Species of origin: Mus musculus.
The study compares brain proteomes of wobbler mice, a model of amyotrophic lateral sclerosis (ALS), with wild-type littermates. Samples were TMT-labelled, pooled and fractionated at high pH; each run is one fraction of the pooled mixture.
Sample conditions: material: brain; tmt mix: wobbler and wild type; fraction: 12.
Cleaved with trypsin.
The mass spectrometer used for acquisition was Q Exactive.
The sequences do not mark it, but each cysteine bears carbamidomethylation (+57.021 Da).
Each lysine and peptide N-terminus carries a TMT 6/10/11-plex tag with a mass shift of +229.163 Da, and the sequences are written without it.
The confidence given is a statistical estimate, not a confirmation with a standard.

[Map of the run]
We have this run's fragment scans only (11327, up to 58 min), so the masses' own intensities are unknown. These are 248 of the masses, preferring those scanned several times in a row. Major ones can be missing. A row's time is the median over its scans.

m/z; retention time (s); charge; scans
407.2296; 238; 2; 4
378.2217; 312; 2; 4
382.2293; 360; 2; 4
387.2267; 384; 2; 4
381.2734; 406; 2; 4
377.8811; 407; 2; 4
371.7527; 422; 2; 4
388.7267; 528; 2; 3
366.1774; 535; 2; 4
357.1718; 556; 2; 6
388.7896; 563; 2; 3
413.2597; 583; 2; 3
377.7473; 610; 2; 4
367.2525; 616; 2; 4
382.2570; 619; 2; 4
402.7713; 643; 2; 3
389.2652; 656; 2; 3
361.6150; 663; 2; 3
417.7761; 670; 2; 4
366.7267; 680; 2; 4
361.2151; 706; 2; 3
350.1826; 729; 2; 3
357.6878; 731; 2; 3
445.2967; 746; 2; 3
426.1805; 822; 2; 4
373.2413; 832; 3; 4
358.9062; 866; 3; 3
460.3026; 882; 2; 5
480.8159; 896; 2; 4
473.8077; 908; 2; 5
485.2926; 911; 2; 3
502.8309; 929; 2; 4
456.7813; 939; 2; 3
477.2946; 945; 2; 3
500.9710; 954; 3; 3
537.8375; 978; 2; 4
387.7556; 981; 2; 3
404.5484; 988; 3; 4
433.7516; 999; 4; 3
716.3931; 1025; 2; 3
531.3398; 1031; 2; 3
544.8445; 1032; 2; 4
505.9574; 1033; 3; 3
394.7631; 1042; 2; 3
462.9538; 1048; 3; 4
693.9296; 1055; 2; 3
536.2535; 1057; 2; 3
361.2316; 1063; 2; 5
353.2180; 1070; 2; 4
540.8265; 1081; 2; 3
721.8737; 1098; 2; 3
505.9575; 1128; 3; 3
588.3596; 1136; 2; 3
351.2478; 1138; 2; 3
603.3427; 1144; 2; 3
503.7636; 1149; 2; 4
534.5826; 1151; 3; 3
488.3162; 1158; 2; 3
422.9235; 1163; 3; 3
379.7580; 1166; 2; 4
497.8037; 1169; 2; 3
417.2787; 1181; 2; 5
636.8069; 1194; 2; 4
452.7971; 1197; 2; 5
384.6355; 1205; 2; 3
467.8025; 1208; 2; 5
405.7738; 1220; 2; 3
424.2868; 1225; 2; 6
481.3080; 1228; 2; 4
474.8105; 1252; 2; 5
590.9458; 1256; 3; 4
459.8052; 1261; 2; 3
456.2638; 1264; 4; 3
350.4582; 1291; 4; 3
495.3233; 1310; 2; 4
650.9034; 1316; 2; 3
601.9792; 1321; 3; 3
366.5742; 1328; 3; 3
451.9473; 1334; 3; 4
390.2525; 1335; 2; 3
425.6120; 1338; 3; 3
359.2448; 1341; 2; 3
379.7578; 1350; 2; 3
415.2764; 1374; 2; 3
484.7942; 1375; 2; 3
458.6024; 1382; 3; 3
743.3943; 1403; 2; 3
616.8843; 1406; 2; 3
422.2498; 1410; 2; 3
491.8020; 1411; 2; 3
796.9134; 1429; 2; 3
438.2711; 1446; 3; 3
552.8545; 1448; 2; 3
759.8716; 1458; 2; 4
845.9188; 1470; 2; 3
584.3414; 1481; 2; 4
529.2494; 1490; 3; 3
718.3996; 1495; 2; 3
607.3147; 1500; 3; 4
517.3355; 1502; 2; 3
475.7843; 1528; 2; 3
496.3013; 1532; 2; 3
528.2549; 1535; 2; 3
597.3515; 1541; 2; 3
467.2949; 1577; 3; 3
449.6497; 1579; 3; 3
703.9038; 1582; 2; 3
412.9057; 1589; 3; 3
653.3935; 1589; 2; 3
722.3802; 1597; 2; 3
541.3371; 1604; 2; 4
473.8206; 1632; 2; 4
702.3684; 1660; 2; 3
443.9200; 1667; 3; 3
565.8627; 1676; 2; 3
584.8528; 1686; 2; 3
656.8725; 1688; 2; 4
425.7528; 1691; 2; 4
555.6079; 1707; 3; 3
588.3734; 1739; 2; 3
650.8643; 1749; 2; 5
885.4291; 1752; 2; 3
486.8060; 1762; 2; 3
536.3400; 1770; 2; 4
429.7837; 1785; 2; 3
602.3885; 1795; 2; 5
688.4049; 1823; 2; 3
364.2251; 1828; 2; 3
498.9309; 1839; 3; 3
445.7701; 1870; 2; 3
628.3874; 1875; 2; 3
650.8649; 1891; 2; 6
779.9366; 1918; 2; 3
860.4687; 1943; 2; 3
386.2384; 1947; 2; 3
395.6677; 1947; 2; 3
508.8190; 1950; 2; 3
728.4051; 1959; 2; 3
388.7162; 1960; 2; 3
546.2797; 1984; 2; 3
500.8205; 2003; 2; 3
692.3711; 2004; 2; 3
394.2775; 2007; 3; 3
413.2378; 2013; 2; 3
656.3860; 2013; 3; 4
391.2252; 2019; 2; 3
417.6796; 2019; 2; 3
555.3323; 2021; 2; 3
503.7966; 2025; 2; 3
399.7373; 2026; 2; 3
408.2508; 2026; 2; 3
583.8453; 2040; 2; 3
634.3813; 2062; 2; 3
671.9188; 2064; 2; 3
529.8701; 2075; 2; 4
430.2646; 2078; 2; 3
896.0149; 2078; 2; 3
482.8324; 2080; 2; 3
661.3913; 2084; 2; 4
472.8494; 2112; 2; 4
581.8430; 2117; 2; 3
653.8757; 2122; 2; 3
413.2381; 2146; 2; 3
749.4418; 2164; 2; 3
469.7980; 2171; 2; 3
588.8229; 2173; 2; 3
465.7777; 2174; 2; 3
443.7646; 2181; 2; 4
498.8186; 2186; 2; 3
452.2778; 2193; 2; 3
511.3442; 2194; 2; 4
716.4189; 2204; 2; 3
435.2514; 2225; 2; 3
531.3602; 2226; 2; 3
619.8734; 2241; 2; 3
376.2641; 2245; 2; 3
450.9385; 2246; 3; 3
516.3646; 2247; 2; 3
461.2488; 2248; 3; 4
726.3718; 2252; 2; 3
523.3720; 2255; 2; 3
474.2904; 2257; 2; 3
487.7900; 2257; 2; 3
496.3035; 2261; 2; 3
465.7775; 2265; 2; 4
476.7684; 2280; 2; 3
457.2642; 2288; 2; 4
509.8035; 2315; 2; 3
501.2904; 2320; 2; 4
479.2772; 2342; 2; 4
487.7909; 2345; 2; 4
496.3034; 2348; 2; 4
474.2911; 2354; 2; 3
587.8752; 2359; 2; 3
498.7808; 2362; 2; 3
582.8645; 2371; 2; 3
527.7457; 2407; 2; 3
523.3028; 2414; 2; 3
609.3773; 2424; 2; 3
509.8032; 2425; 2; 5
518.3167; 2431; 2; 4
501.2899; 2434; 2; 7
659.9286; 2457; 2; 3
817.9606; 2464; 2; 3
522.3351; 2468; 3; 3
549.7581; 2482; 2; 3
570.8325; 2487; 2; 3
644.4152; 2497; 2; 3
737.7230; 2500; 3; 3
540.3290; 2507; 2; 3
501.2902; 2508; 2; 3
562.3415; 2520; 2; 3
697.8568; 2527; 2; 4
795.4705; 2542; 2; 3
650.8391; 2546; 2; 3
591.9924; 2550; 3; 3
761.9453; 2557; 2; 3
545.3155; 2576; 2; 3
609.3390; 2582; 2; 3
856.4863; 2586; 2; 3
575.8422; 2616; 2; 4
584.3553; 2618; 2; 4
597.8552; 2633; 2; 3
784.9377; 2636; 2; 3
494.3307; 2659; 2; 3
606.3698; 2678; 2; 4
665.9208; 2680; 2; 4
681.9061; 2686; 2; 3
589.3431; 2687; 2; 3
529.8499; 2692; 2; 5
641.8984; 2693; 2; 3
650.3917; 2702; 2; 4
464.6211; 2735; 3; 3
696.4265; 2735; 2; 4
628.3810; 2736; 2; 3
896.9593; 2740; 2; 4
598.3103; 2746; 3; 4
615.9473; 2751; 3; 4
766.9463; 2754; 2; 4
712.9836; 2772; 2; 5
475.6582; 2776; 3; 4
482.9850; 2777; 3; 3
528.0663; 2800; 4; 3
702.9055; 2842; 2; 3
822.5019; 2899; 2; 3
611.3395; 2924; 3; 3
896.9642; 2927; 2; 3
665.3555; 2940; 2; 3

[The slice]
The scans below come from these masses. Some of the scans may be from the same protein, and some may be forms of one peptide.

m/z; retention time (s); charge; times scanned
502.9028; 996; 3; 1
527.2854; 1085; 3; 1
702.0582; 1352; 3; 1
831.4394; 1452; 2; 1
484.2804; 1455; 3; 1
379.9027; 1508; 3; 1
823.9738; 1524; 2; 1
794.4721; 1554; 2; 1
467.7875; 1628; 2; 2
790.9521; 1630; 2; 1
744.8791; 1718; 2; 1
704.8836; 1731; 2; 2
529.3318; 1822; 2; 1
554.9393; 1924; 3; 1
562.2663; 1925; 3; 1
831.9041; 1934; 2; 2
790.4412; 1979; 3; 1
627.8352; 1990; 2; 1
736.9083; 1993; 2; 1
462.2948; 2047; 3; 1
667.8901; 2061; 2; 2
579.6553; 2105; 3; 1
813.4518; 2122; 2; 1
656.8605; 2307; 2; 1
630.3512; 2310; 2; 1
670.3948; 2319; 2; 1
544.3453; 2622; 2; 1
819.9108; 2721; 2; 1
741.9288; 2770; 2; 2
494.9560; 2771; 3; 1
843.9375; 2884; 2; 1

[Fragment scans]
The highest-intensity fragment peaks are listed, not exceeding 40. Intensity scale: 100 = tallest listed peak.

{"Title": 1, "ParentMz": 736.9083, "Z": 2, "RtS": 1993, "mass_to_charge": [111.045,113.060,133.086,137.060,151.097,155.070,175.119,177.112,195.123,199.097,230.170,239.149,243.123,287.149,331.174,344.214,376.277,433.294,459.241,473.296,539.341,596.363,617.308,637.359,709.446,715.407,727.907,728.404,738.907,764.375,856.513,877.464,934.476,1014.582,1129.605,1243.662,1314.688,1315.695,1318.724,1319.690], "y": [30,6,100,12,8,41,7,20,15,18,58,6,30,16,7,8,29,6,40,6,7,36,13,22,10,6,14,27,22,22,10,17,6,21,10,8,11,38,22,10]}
Hits:
#1 NDGTFIGYK: 0.99
Peak assignments: whole tag (230.170) | b2 (459.241) | y3 (596.363) | y1 (376.277) | precursor-NH3++ (728.404) | b5 (764.375) | y7 (1014.582) | b6 (877.464) | precursor-H2O++ (727.907) | b4 (617.308) | y5 (856.513) | y4 (709.446) | y8 (1129.605) | b1 (344.214) | y2 (539.341) | b7 (934.476)

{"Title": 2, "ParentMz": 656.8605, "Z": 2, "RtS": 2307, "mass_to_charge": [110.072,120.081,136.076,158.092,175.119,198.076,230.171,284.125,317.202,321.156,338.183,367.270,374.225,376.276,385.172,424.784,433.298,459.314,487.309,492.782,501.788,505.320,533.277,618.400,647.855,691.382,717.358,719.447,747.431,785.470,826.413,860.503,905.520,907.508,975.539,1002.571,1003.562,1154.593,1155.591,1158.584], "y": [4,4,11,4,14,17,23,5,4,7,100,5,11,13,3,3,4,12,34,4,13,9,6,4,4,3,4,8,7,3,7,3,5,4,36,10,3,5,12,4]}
Hits:
#1 SGIPYLDYR: 0.99
Peak assignments: y2 (338.183) | b7 (975.539) | b3 (487.309) | whole tag (230.171) | y1 (175.119) | a3 (459.314) | b2 (374.225) | imm(Y) (136.076) | y6 (826.413) | b5 (747.431) | y2-NH3 (321.156) | precursor-H2O++ (647.855) | b1 (317.202) | y1-NH3 (158.092) | b6 (860.503)

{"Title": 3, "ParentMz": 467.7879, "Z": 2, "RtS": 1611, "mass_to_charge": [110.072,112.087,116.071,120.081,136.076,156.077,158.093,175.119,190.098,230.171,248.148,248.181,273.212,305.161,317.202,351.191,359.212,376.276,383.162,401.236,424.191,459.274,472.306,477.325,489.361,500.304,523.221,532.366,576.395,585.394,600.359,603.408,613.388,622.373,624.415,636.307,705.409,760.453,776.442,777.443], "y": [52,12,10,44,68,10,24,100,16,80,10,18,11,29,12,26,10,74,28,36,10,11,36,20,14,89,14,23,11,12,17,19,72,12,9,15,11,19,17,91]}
Hits:
#1 GLAAAFR: 0.80
Peak assignments: y1 (175.119) | whole tag (230.171) | b5 (613.388) | imm(F) (120.081) | y2-NH3 (305.161) | y1-NH3 (158.093) | b6 (760.453) | a5 (585.394) | imm(R-NH3) (112.087) | precursor-NH3++ (459.274)

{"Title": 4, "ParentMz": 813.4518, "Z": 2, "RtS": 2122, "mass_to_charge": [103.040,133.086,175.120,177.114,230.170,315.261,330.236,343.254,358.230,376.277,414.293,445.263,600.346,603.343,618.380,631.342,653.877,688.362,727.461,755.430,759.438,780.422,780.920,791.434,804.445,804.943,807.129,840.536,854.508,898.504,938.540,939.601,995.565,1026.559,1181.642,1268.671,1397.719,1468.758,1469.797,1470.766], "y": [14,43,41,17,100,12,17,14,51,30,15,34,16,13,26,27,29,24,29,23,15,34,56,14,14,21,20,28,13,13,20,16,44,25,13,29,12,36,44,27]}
Hits:
#1 QSWGPLGAPTQVR: 0.99
Peak assignments: whole tag (230.170) | b1 (358.230) | y10 (995.565) | y1 (175.120) | b2 (445.263) | y12 (1268.671) | b3 (631.342) | b8 (1026.559) | b4 (688.362) | precursor-NH3++ (804.943) | y9 (938.540) | a1 (330.236) | y5 (600.346) | precursor-H2O++ (804.445) | a3 (603.343) | y11 (1181.642) | b6 (898.504)

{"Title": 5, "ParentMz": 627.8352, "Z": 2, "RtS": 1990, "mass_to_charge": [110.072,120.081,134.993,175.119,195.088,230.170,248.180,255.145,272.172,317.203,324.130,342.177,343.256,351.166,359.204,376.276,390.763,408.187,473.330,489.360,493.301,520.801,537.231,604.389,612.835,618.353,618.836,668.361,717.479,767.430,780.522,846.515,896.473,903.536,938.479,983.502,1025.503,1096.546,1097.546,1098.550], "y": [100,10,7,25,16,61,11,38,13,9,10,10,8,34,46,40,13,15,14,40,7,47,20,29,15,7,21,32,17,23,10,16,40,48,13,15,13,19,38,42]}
Hits:
#1 SGFFVESPR: 0.99
Peak assignments: whole tag (230.170) | y3 (359.204) | b6 (896.473) | y2-NH3 (255.145) | b4 (668.361) | y1 (175.119) | b5 (767.430) | precursor-H2O++ (618.836) | b7 (983.502) | y2 (272.172) | y8 (938.479) | y3-NH3 (342.177) | imm(F) (120.081) | b1 (317.203) | a3 (493.301)

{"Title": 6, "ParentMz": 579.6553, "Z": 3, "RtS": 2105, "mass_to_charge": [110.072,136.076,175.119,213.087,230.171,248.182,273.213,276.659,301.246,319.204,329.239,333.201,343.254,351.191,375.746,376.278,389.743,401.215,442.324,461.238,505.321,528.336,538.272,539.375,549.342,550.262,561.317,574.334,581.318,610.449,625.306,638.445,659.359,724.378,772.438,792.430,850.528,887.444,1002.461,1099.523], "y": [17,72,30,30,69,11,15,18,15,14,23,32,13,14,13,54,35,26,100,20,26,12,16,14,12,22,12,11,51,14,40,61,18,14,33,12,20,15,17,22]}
Hits:
#1 VLPVPDYVSHPER: 0.99
Peak assignments: b2 (442.324) | imm(Y) (136.076) | whole tag (230.171) | b4 (638.445) | y5 (625.306) | internal PD (213.087) | y1 (175.119) | y3 (401.215) | b1 (329.239) | y9 (1099.523) | y9++ (550.262) | b6 (850.528) | y8 (1002.461) | imm(H) (110.072) | y4 (538.272) | a1 (301.246) | y7 (887.444) | y6 (724.378) | a4 (610.449) | b3 (539.375)

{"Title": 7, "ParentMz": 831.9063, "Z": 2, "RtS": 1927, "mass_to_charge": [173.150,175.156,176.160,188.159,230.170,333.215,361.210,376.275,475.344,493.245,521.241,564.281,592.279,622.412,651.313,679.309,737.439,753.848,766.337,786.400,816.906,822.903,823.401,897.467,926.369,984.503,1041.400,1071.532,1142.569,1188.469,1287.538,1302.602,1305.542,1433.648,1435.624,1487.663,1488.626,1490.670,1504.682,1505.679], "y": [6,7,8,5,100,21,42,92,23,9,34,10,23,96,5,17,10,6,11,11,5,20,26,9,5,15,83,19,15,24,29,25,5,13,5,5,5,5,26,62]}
Hits:
#1 MCASSCDFVK: 0.99
Peak assignments: whole tag (230.170) | y3 (622.412) | y1 (376.275) | b7 (1041.400) | b1 (361.210) | b2 (521.241) | b9 (1287.538) | precursor-H2O++ isotope (823.401) | y9 (1302.602) | b8 (1188.469) | y2 (475.344) | b3 (592.279) | a1 (333.215) | precursor-H2O++ (822.903) | y7 (1071.532) | b4 (679.309) | y8 (1142.569) | y6 (984.503) | b5 (766.337) | y4 (737.439) | a3 (564.281) | y5 (897.467) | a2 (493.245) | b6 (926.369) | a4 (651.313)

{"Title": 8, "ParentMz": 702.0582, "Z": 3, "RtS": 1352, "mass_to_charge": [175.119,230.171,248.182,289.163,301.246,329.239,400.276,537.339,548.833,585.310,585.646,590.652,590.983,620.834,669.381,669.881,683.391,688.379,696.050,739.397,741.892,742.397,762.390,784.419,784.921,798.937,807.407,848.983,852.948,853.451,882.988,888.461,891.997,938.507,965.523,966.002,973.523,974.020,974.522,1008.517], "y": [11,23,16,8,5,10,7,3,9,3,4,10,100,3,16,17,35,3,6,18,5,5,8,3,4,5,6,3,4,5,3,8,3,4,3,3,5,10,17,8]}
Hits:
#1 VAHSDKPGSTSAVSFR: 0.99
Peak assignments: y11++ (683.391) | whole tag (230.171) | b5 (739.397) | b9++ isotope (669.881) | b9++ (669.381) | y1 (175.119) | b1 (329.239) | b6++ (548.833) | y10 (1008.517) | y15++ (888.461) | b2 (400.276) | precursor-H2O+++ (696.050) | b12++ (798.937) | y14++ isotope (853.451) | a1 (301.246) | y14++ (852.948) | y13++ isotope (784.921) | b3 (537.339) | y13++ (784.419) | b14++ (891.997) | b15++ (965.523) | b14-H2O++ (882.988)

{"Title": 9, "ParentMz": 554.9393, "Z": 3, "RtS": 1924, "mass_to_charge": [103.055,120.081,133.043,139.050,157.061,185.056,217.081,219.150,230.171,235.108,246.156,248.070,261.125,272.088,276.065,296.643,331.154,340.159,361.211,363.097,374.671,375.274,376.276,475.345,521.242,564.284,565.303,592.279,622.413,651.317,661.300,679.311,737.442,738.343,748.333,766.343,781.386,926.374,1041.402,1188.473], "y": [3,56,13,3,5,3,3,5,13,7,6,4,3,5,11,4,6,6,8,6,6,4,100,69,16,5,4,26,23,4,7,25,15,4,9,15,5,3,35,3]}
The same neutral mass as scan 7, in a different charge state and at about the same time. Shared peaks include that scan's b5, b6, b7, b8, y1, y2, y3 and y4.
Hits:
#1 MCASSCDFVK: 0.99
Peak assignments: y1 (376.276) | y2 (475.345) | imm(F) (120.081) | b7 (1041.402) | b3 (592.279) | b4 (679.311) | y3 (622.413) | b2 (521.242) | y4 (737.442) | b5 (766.343) | whole tag (230.171) | imm(C(cam)) (133.043) | internal CD (276.065) | b5-H2O (748.333) | b1 (361.211) | b4-H2O (661.300) | internal SCD (363.097) | a3 (564.284) | a4 (651.317) | internal SC (248.070) | a5 (738.343) | b8 (1188.473) | b6 (926.374)

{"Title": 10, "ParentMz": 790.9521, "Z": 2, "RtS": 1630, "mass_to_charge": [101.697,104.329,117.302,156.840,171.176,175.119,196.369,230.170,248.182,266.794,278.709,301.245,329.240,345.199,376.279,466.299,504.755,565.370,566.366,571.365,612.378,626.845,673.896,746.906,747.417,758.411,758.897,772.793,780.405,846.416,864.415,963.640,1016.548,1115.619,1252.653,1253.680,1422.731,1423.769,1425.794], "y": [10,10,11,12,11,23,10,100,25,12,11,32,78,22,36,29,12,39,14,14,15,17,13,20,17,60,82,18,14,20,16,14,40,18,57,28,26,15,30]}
Hits:
#1 VHVVALATEQER: 0.90
Peak assignments: whole tag (230.170) | b1 (329.240) | y11 (1252.653) | y9 (1016.548) | b3 (565.370) | a1 (301.245) | b2 (466.299) | y1 (175.119) | y7 (846.416) | y10 (1115.619) | y11++ (626.845)

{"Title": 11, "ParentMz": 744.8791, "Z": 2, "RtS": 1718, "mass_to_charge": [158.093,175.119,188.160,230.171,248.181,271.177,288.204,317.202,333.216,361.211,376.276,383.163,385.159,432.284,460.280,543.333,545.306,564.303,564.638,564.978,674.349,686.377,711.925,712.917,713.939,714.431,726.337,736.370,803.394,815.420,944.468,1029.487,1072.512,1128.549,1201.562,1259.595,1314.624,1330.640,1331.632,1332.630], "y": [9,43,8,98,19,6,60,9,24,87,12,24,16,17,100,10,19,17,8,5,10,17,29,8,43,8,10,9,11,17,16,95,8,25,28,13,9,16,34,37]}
Hits:
#1 MVPEEEQELR: 0.99
Peak assignments: b2 (460.280) | whole tag (230.171) | y8 (1029.487) | b1 (361.211) | y2 (288.204) | y1 (175.119) | b8 (1201.562) | y9 (1128.549) | a1 (333.216) | y4 (545.306) | a2 (432.284) | b4 (686.377) | b5 (815.420) | b6 (944.468) | y6 (803.394) | y5 (674.349) | y1-NH3 (158.093) | precursor-NH3++ (736.370) | b7 (1072.512) | y2-NH3 (271.177)

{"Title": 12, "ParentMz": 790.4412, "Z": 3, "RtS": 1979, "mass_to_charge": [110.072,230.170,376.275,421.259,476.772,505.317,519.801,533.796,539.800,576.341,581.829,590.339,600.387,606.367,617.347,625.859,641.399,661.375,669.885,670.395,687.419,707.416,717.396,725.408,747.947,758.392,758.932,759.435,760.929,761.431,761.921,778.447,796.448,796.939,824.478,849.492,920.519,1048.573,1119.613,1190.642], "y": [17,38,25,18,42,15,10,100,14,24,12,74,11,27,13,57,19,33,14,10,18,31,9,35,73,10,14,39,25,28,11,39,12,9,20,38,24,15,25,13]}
Hits:
#1 GISLSHQNLAAQAAATTEK: 0.99
Peak assignments: b8++ (533.796) | b9++ (590.339) | b10++ (625.859) | b7++ (476.772) | y5 (778.447) | y6 (849.492) | whole tag (230.170) | b12++ (725.408) | b11++ (661.375) | y4 (707.416) | y5-NH3 (761.431) | y3 (606.367) | y9 (1119.613) | b13++ (760.929) | y1 (376.275) | y7 (920.519) | b6 (824.478) | b5 (687.419) | imm(H) (110.072) | y2 (505.317) | y8 (1048.573) | y10 (1190.642) | b10-NH3++ (617.347) | b9-NH3++ (581.829) | b14++ (796.448) | b4 (600.387)

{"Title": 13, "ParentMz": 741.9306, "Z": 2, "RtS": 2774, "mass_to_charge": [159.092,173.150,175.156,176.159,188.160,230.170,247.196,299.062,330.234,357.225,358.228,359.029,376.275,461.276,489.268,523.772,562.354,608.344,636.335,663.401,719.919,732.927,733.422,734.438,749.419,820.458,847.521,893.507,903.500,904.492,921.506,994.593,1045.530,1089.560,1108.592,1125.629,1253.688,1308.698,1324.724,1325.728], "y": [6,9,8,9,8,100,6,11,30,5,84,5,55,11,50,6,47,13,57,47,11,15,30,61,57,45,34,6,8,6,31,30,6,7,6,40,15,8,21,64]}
Hits:
#1 QMFLATWK: 0.99
Peak assignments: whole tag (230.170) | b1 (358.228) | y4 (734.438) | b4 (749.419) | b3 (636.335) | y1 (376.275) | b2 (489.268) | y3 (663.401) | y2 (562.354) | b5 (820.458) | y7 (1125.629) | y5 (847.521) | b6 (921.506) | precursor-NH3++ (733.422) | a1 (330.234) | y6 (994.593) | precursor-H2O++ (732.927) | a3 (608.344) | a2 (461.276) | b6-H2O (903.500) | a6 (893.507) | imm(W) (159.092)

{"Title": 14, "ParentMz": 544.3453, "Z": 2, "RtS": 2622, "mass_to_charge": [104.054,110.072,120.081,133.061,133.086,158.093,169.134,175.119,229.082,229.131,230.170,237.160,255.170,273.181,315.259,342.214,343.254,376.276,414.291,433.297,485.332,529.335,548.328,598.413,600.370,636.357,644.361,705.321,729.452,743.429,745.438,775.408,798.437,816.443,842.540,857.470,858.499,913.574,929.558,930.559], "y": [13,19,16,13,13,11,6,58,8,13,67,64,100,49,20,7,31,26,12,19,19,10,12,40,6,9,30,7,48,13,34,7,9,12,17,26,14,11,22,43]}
Hits:
#1 IAALMLAR: 0.99
Peak assignments: whole tag (230.170) | y1 (175.119) | b5 (729.452) | b4 (598.413) | y7 (745.438) | b1 (343.254) | a1 (315.259) | b3 (485.332) | b6 (842.540) | y2-NH3 (229.131) | imm(M) (104.054) | b2 (414.291) | b7 (913.574) | y1-NH3 (158.093) | y3-NH3 (342.214)

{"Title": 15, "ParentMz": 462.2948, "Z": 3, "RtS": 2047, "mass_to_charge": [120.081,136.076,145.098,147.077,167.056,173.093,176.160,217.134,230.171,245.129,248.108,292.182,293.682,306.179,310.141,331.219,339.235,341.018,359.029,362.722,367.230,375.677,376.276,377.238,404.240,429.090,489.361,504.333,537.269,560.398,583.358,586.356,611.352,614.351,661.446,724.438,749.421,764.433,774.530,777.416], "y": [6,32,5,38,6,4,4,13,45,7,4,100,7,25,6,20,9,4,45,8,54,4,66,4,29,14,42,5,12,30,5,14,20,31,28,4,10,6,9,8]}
Hits:
#1 HPFLTALK: 0.99
Peak assignments: y1 (376.276) | b1 (367.230) | whole tag (230.171) | y2 (489.361) | y3 (560.398) | b5-H2O++ (404.240) | y4 (661.446) | b3++ (306.179) | b3 (611.352) | internal PF-CO (217.134) | y5 (774.530) | a1 (339.235) | b4++ (362.722) | internal PF (245.129) | imm(F) (120.081) | internal TA-CO (145.098) | a3 (583.358) | internal TA (173.093) | b4 (724.438)

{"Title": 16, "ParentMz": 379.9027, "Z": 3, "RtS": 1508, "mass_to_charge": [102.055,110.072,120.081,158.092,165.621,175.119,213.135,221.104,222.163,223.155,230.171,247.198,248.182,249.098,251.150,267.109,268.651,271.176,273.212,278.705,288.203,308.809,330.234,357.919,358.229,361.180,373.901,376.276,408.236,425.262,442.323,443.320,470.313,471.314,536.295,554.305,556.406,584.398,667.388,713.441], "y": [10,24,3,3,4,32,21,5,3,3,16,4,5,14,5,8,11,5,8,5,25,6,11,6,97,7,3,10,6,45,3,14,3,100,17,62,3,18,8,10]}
Hits:
#1 QLIEHLR: 0.99
Peak assignments: b2 (471.314) | b1 (358.229) | y4 (554.305) | y3 (425.262) | y1 (175.119) | y2 (288.203) | imm(H) (110.072) | y3++ (213.135) | b3 (584.398) | y4-H2O (536.295) | whole tag (230.171) | internal EH-H2O (249.098) | a2 (443.320) | y4-H2O++ (268.651) | a1 (330.234) | b4 (713.441) | imm(E) (102.055) | y5 (667.388) | internal EH (267.109) | y3-NH3 (408.236) | y2-NH3 (271.176) | internal HL (251.150) | a3 (556.406) | y1-NH3 (158.092) | precursor-H2O+++ (373.901) | internal HL-CO (223.155)

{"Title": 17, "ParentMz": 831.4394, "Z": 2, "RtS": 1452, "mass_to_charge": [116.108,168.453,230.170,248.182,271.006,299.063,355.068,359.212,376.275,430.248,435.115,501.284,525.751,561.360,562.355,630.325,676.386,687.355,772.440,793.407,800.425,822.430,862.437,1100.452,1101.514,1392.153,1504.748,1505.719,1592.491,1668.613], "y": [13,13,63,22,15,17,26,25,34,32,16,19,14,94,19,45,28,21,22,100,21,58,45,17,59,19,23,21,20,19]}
Hits:
#1 EAAEGLGEDGAGK: 0.99
Peak assignments: y4 (561.360) | whole tag (230.170) | b9 (1101.514) | precursor-H2O++ (822.430) | y7 (862.437) | b4 (630.325) | y1 (376.275) | b2 (430.248) | y5 (676.386) | b1 (359.212) | a6 (772.440) | b6 (800.425) | b5 (687.355) | b3 (501.284)

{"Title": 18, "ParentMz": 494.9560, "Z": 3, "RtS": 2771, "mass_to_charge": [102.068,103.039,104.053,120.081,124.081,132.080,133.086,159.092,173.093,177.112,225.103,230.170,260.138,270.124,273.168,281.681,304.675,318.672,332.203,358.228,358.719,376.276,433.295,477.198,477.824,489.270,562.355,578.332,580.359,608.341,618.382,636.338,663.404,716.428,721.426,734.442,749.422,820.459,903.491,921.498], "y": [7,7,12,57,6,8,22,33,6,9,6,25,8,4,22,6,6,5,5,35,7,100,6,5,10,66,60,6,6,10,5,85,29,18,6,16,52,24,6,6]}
Same neutral mass as scan 13, at another charge and at about the same time. Shared peaks include that scan's b3, b4, b5, b6, y1, y2, y3 and y4.
Hits:
#1 QMFLATWK: 0.99
Peak assignments: y1 (376.276) | b3 (636.338) | b2 (489.270) | y2 (562.355) | imm(F) (120.081) | b4 (749.422) | b1 (358.228) | imm(W) (159.092) | y3 (663.404) | whole tag (230.170) | b5 (820.459) | y2-NH3++ (273.168) | y4-H2O (716.428) | y4 (734.442) | imm(M) (104.053) | a3 (608.341) | y4-H2O++ (358.719) | y2++ (281.681) | b6 (921.498) | internal AT (173.093) | b6-H2O (903.491) | a4 (721.426) | y3++ (332.203)

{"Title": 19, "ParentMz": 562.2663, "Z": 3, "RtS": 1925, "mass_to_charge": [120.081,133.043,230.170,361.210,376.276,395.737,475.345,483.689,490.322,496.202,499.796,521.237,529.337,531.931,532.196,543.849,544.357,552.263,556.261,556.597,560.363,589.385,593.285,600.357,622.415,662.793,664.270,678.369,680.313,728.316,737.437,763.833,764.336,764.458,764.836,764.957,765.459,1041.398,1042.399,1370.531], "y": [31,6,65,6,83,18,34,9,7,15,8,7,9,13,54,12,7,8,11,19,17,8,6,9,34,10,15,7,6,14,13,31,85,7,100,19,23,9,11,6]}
Compared with scan 7, the neutral mass is about 21.98 Da heavier. Recurring here: scan 7's b1, b2, y1, y2 and y3.
Hits:
#1 MCASSCDFVK, carrying a sodium ion in place of a proton (+21.982 Da) at an undetermined site: 0.90
Peak assignments: y1 (376.276) | whole tag (230.170) | y2 (475.345) | y3 (622.415) | imm(F) (120.081) | precursor-NH3+++ (556.597) | precursor-H2O+++ (556.261) | y9++ (662.793) | b2 (521.237) | imm(C(cam)) (133.043) | b1 (361.210)

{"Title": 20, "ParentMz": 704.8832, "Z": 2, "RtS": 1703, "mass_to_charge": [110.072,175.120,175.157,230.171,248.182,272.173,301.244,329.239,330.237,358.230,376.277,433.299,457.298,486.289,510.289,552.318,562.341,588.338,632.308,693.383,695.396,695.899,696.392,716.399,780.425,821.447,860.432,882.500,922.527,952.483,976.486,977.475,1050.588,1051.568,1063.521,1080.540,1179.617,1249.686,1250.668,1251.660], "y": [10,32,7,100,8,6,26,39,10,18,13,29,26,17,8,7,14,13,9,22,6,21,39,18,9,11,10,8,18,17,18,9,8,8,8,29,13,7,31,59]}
Hits:
#1 VQMQMEGK: 0.99
Peak assignments: whole tag (230.171) | b1 (329.239) | y2 (433.299) | y7 (1080.540) | b2 (457.298) | a1 (301.244) | y4 (693.383) | b4 (716.399) | b6 (976.486) | y6 (952.483) | y3 (562.341) | b3 (588.338) | y1 (376.277) | y5 (821.447) | y7-NH3 (1063.521)

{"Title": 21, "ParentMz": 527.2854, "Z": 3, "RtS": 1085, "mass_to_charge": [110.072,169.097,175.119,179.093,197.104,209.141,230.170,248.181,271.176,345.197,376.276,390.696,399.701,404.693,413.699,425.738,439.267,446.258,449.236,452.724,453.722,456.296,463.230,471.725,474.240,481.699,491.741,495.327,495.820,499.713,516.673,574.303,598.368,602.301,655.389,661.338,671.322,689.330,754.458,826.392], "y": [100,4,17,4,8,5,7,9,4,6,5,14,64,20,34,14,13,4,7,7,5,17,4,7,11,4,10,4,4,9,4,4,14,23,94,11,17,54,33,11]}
Hits:
#1 DEQSHVGAAPALR: 0.99
Peak assignments: imm(H) (110.072) | y7 (655.389) | b4 (689.330) | b5++ (413.699) | y8 (754.458) | b3 (602.301) | b5-H2O++ (404.693) | y1 (175.119) | b4-H2O (671.322) | y4 (456.296) | y6 (598.368) | y4-NH3 (439.267) | b2 (474.240) | a4 (661.338) | b5 (826.392) | b7++ (491.741) | whole tag (230.170) | b1 (345.197) | a3 (574.303) | y9++ (446.258) | internal AP (169.097) | y2-NH3 (271.176) | b6++ (463.230)

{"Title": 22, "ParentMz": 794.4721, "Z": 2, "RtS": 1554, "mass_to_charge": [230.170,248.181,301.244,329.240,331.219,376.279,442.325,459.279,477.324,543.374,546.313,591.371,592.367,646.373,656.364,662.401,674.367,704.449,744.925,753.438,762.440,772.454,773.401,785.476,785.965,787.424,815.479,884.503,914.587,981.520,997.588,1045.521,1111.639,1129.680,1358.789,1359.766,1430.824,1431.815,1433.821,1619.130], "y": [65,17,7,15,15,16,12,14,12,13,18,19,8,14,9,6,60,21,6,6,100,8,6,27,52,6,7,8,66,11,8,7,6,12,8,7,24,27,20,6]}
Hits:
#1 TQSQPILNTK: 0.99
Peak assignments: y6 (914.587) | whole tag (230.170) | b4 (674.367) | precursor-NH3++ (785.965) | precursor-H2O++ (785.476) | y4 (704.449) | y3 (591.371) | b3 (546.313) | y1 (376.279) | b1 (331.219) | a4 (646.373) | b2 (459.279) | y8 (1129.680) | y2 (477.324) | b4-H2O (656.364) | b6 (884.503) | b7 (997.588) | b8 (1111.639)

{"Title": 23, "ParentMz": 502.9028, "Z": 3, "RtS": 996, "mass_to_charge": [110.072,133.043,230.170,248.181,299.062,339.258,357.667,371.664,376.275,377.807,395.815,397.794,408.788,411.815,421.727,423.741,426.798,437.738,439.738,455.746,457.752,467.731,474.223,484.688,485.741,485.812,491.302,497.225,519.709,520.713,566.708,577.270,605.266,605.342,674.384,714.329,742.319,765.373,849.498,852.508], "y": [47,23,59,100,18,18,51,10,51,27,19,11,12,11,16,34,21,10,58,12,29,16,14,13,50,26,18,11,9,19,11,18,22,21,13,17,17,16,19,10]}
Hits: no reliable match

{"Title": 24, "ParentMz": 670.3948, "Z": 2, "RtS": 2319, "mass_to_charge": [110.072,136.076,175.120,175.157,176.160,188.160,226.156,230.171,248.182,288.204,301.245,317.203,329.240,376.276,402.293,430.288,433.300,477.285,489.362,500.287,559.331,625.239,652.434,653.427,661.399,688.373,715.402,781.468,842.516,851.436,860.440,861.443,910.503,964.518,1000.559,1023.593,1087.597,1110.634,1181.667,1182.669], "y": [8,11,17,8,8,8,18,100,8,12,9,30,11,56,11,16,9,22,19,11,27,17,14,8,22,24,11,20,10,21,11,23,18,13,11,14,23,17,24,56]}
Hits:
#1 SIEEYLK: 0.99
Peak assignments: whole tag (230.171) | y1 (376.276) | b1 (317.203) | b3 (559.331) | b4 (688.373) | precursor-H2O++ (661.399) | b5 (851.436) | y4 (781.468) | y2 (489.362) | y5 (910.503) | b2 (430.288) | y6 (1023.593) | b6 (964.518) | imm(Y) (136.076) | a2 (402.293)

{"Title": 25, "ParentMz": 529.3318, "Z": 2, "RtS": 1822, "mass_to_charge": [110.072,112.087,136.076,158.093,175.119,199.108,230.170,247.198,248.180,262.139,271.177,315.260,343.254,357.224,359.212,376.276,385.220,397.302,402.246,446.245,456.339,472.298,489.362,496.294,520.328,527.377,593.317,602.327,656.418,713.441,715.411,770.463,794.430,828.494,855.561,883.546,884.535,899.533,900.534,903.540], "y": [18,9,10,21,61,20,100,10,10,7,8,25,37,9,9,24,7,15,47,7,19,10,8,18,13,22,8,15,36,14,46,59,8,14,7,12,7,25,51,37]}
Hits:
#1 ILAEGGIR: 0.99
Peak assignments: whole tag (230.170) | y1 (175.119) | b6 (770.463) | y4 (402.246) | y7 (715.411) | b1 (343.254) | b4 (656.418) | a1 (315.260) | b3 (527.377) | y1-NH3 (158.093) | b2 (456.339) | y6 (602.327) | b5 (713.441) | precursor-H2O++ (520.328) | b7 (883.546) | imm(R-NH3) (112.087) | y2-NH3 (271.177) | y4-NH3 (385.220)

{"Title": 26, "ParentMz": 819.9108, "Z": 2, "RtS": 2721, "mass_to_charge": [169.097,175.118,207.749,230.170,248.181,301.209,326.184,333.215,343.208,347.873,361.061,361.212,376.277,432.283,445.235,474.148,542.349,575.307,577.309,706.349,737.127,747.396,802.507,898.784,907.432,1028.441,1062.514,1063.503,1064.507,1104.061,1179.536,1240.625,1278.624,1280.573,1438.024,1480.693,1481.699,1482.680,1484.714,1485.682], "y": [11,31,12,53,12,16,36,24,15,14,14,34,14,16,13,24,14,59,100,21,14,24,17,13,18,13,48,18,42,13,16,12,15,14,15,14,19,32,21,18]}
Hits:
#1 MVDMLQDSFPAR: 0.99
Peak assignments: y5 (577.309) | b3 (575.307) | whole tag (230.170) | b7 (1062.514) | y9 (1064.507) | y3-NH3 (326.184) | b1 (361.212) | y1 (175.118) | a1 (333.215) | b4 (706.349) | a2 (432.283) | y10 (1179.536) | y11 (1278.624) | y3 (343.208) | internal PA (169.097)

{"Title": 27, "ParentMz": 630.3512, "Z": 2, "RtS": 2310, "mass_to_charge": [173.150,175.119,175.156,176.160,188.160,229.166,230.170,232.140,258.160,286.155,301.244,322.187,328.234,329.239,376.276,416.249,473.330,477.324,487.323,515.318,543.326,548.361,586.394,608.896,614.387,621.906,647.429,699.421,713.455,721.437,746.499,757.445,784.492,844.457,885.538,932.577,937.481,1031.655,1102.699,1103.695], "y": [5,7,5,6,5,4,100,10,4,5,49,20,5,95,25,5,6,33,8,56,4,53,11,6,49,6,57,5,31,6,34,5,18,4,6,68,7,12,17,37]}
Hits:
#1 WVIEAAEGR: 0.90
Peak assignments: whole tag (230.170) | b2 (515.318) | y2 (232.140) | a2 (487.323) | y1 (175.119) | b1 (416.249) | b4 (757.445) | y8 (844.457)
Further peaks fit a co-eluting peptide: VWVVATK (2+, m/z 630.91): y1 (376.276) | y2 (477.324) | y3 (548.361) | b3 (614.387) | y4 (647.429) | b4 (713.455) | y5 (746.499) | b5 (784.492) | b6 (885.538) | y6 (932.577)

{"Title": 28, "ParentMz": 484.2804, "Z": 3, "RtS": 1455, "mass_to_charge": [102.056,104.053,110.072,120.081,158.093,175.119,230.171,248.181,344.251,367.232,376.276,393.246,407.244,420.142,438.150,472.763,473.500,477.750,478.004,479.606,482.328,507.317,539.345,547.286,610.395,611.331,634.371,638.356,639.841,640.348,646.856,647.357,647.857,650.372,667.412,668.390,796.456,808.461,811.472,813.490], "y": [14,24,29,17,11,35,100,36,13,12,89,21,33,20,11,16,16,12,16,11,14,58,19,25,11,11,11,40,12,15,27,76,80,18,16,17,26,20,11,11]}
Hits:
#1 RLQGEMMK: 0.90
Peak assignments: whole tag (230.171) | y1 (376.276) | y2 (507.317) | y3 (638.356) | b5++ (407.244) | b5-NH3 (796.456) | imm(M) (104.053) | b6++ (472.763) | b4-NH3 (667.412) | imm(E) (102.056) | b2-NH3 (482.328) | b3-NH3 (610.395)

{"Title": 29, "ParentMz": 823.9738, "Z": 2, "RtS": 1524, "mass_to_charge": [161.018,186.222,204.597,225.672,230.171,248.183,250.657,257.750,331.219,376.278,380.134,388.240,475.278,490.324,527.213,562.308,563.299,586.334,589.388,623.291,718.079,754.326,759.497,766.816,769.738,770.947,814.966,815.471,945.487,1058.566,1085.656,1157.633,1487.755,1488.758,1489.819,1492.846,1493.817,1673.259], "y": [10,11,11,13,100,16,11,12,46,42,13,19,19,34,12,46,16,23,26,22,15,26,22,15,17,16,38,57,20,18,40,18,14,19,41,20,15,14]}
Hits:
#1 TGSSPTQGIVNK: 0.99
Peak assignments: whole tag (230.171) | precursor-NH3++ (815.471) | b4 (562.308) | b1 (331.219) | y1 (376.278) | y8 (1085.656) | precursor-H2O++ (814.966) | y2 (490.324) | y3 (589.388) | y5 (759.497) | b8 (945.487) | b2 (388.240) | b3 (475.278) | b10 (1157.633) | b9 (1058.566)

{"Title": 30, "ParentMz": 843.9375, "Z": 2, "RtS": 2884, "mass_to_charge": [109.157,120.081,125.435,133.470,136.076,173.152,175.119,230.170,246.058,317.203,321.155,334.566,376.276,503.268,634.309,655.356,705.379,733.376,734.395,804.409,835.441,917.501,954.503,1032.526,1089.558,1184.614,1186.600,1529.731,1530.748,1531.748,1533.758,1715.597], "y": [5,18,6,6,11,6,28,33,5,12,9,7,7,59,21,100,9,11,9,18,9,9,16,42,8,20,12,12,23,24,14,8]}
Hits:
#1 SADMVALDGFLYR: 0.99
Peak assignments: y5 (655.356) | b3 (503.268) | b8 (1032.526) | whole tag (230.170) | y1 (175.119) | b4 (634.309) | y10 (1184.614) | imm(F) (120.081) | b6 (804.409) | y8 (954.503) | b1 (317.203) | b5 (733.376) | imm(Y) (136.076) | b7 (917.501) | a5 (705.379) | y2-NH3 (321.155) | b9 (1089.558)

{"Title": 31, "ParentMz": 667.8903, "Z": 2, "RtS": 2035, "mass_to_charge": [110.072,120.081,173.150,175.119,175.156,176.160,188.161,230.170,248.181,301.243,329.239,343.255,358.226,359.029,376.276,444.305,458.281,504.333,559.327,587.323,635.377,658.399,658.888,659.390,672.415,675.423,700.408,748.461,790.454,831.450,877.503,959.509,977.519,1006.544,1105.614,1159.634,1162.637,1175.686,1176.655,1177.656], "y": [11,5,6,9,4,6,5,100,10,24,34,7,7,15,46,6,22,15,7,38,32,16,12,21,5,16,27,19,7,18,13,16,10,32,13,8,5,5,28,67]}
Hits:
#1 VEEIMQK: 0.99
Peak assignments: whole tag (230.170) | y1 (376.276) | b3 (587.323) | b1 (329.239) | y3 (635.377) | y6 (1006.544) | b4 (700.408) | a1 (301.243) | b2 (458.281) | y4 (748.461) | b5 (831.450) | b6 (959.509) | y2 (504.333) | y5 (877.503) | precursor-H2O++ (658.888) | a3 (559.327) | a4 (672.415)

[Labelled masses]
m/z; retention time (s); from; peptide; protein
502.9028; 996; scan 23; unlabelled; -
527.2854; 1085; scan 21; DEQSHVGAAPALR; Cracdl
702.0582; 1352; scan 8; VAHSDKPGSTSAVSFR; Vapa
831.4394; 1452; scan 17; EAAEGLGEDGAGK; Cracdl
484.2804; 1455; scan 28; RLQGEMMK; Vapa
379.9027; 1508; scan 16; QLIEHLR; Ccdc22
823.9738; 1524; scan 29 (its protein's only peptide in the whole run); TGSSPTQGIVNK; Mapk8ip3 (rests on one peptide)
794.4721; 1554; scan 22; TQSQPILNTK; Kcnb1
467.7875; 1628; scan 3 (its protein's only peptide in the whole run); GLAAAFR (uncertain); Mmp23, if the peptide is right (rests on one peptide)
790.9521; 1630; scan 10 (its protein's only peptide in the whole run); VHVVALATEQER; Atg101 (rests on one peptide)
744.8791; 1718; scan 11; MVPEEEQELR; Rlbp1
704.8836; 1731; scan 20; VQMQMEGK; Slc25a27
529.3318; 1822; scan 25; ILAEGGIR; Slc25a27
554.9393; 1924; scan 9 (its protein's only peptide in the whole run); MCASSCDFVK; Ly6h (rests on one peptide)
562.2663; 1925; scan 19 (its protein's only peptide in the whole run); MCASSCDFVK with a sodium ion in place of a proton (+21.982 Da); the site is not settled; Ly6h (rests on one peptide)
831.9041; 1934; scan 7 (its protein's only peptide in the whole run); MCASSCDFVK; Ly6h (rests on one peptide)
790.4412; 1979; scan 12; GISLSHQNLAAQAAATTEK; a variant or close relative of Cracdl
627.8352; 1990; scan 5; SGFFVESPR; Kcnb1
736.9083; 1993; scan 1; NDGTFIGYK; Akt1
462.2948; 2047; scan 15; HPFLTALK; Akt1 (or a close relative)
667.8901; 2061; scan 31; VEEIMQK; Ppm1b
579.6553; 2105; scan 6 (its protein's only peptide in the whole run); VLPVPDYVSHPER; Tssc4 (rests on one peptide)
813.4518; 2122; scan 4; QSWGPLGAPTQVR; Ccdc22
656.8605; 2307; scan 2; SGIPYLDYR; Plxna2
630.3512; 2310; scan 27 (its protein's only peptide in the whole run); WVIEAAEGR; Sez6l2 (rests on one peptide)
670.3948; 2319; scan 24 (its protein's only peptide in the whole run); SIEEYLK; Rasal2 (rests on one peptide)
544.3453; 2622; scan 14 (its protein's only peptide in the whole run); IAALMLAR; Ccdc177 (rests on one peptide)
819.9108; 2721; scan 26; MVDMLQDSFPAR; Rlbp1
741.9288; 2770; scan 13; QMFLATWK; Ap1b1
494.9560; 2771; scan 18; QMFLATWK; Ap1b1
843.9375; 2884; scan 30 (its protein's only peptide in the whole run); SADMVALDGFLYR; Kbtbd11 (rests on one peptide)

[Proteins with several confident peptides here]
- Scans 1 and 15: 2 peptides of RAC-alpha serine/threonine-protein kinase (Akt1, P31750). These scans cover residues 31-39 and 207-214 of its 480 residues. 1 of the peptides could also come from a close relative.
- Scans 4 and 16: 2 peptides of Coiled-coil domain-containing protein 22 (Ccdc22, Q9JIG7). These scans cover residues 251-270 of its 627 residues.
- Scans 5 and 22: 2 peptides of Potassium voltage-gated channel subfamily B member 1 (Kcnb1, Q03717). These scans cover residues 539-548 and 649-657 of its 857 residues.
- Scans 8 and 28: 2 peptides of Vesicle-associated membrane protein-associated protein A (Vapa, Q9WV55). These scans cover residues 181-188 and 206-221 of its 249 residues.
- Scans 11 and 26: 2 peptides of Retinaldehyde-binding protein 1 (Rlbp1, Q9Z275). These scans cover residues 10-19 and 223-234 of its 317 residues.
- Scans 12, 17 and 21: 3 peptides of Capping protein inhibiting regulator of actin like (Cracdl, E9Q3M9) or of its close relatives.
- Scans 20 and 25: 2 peptides of Mitochondrial uncoupling protein 4 (Slc25a27, Q9D6D0). These scans cover residues 152-159 and 179-186 of its 322 residues.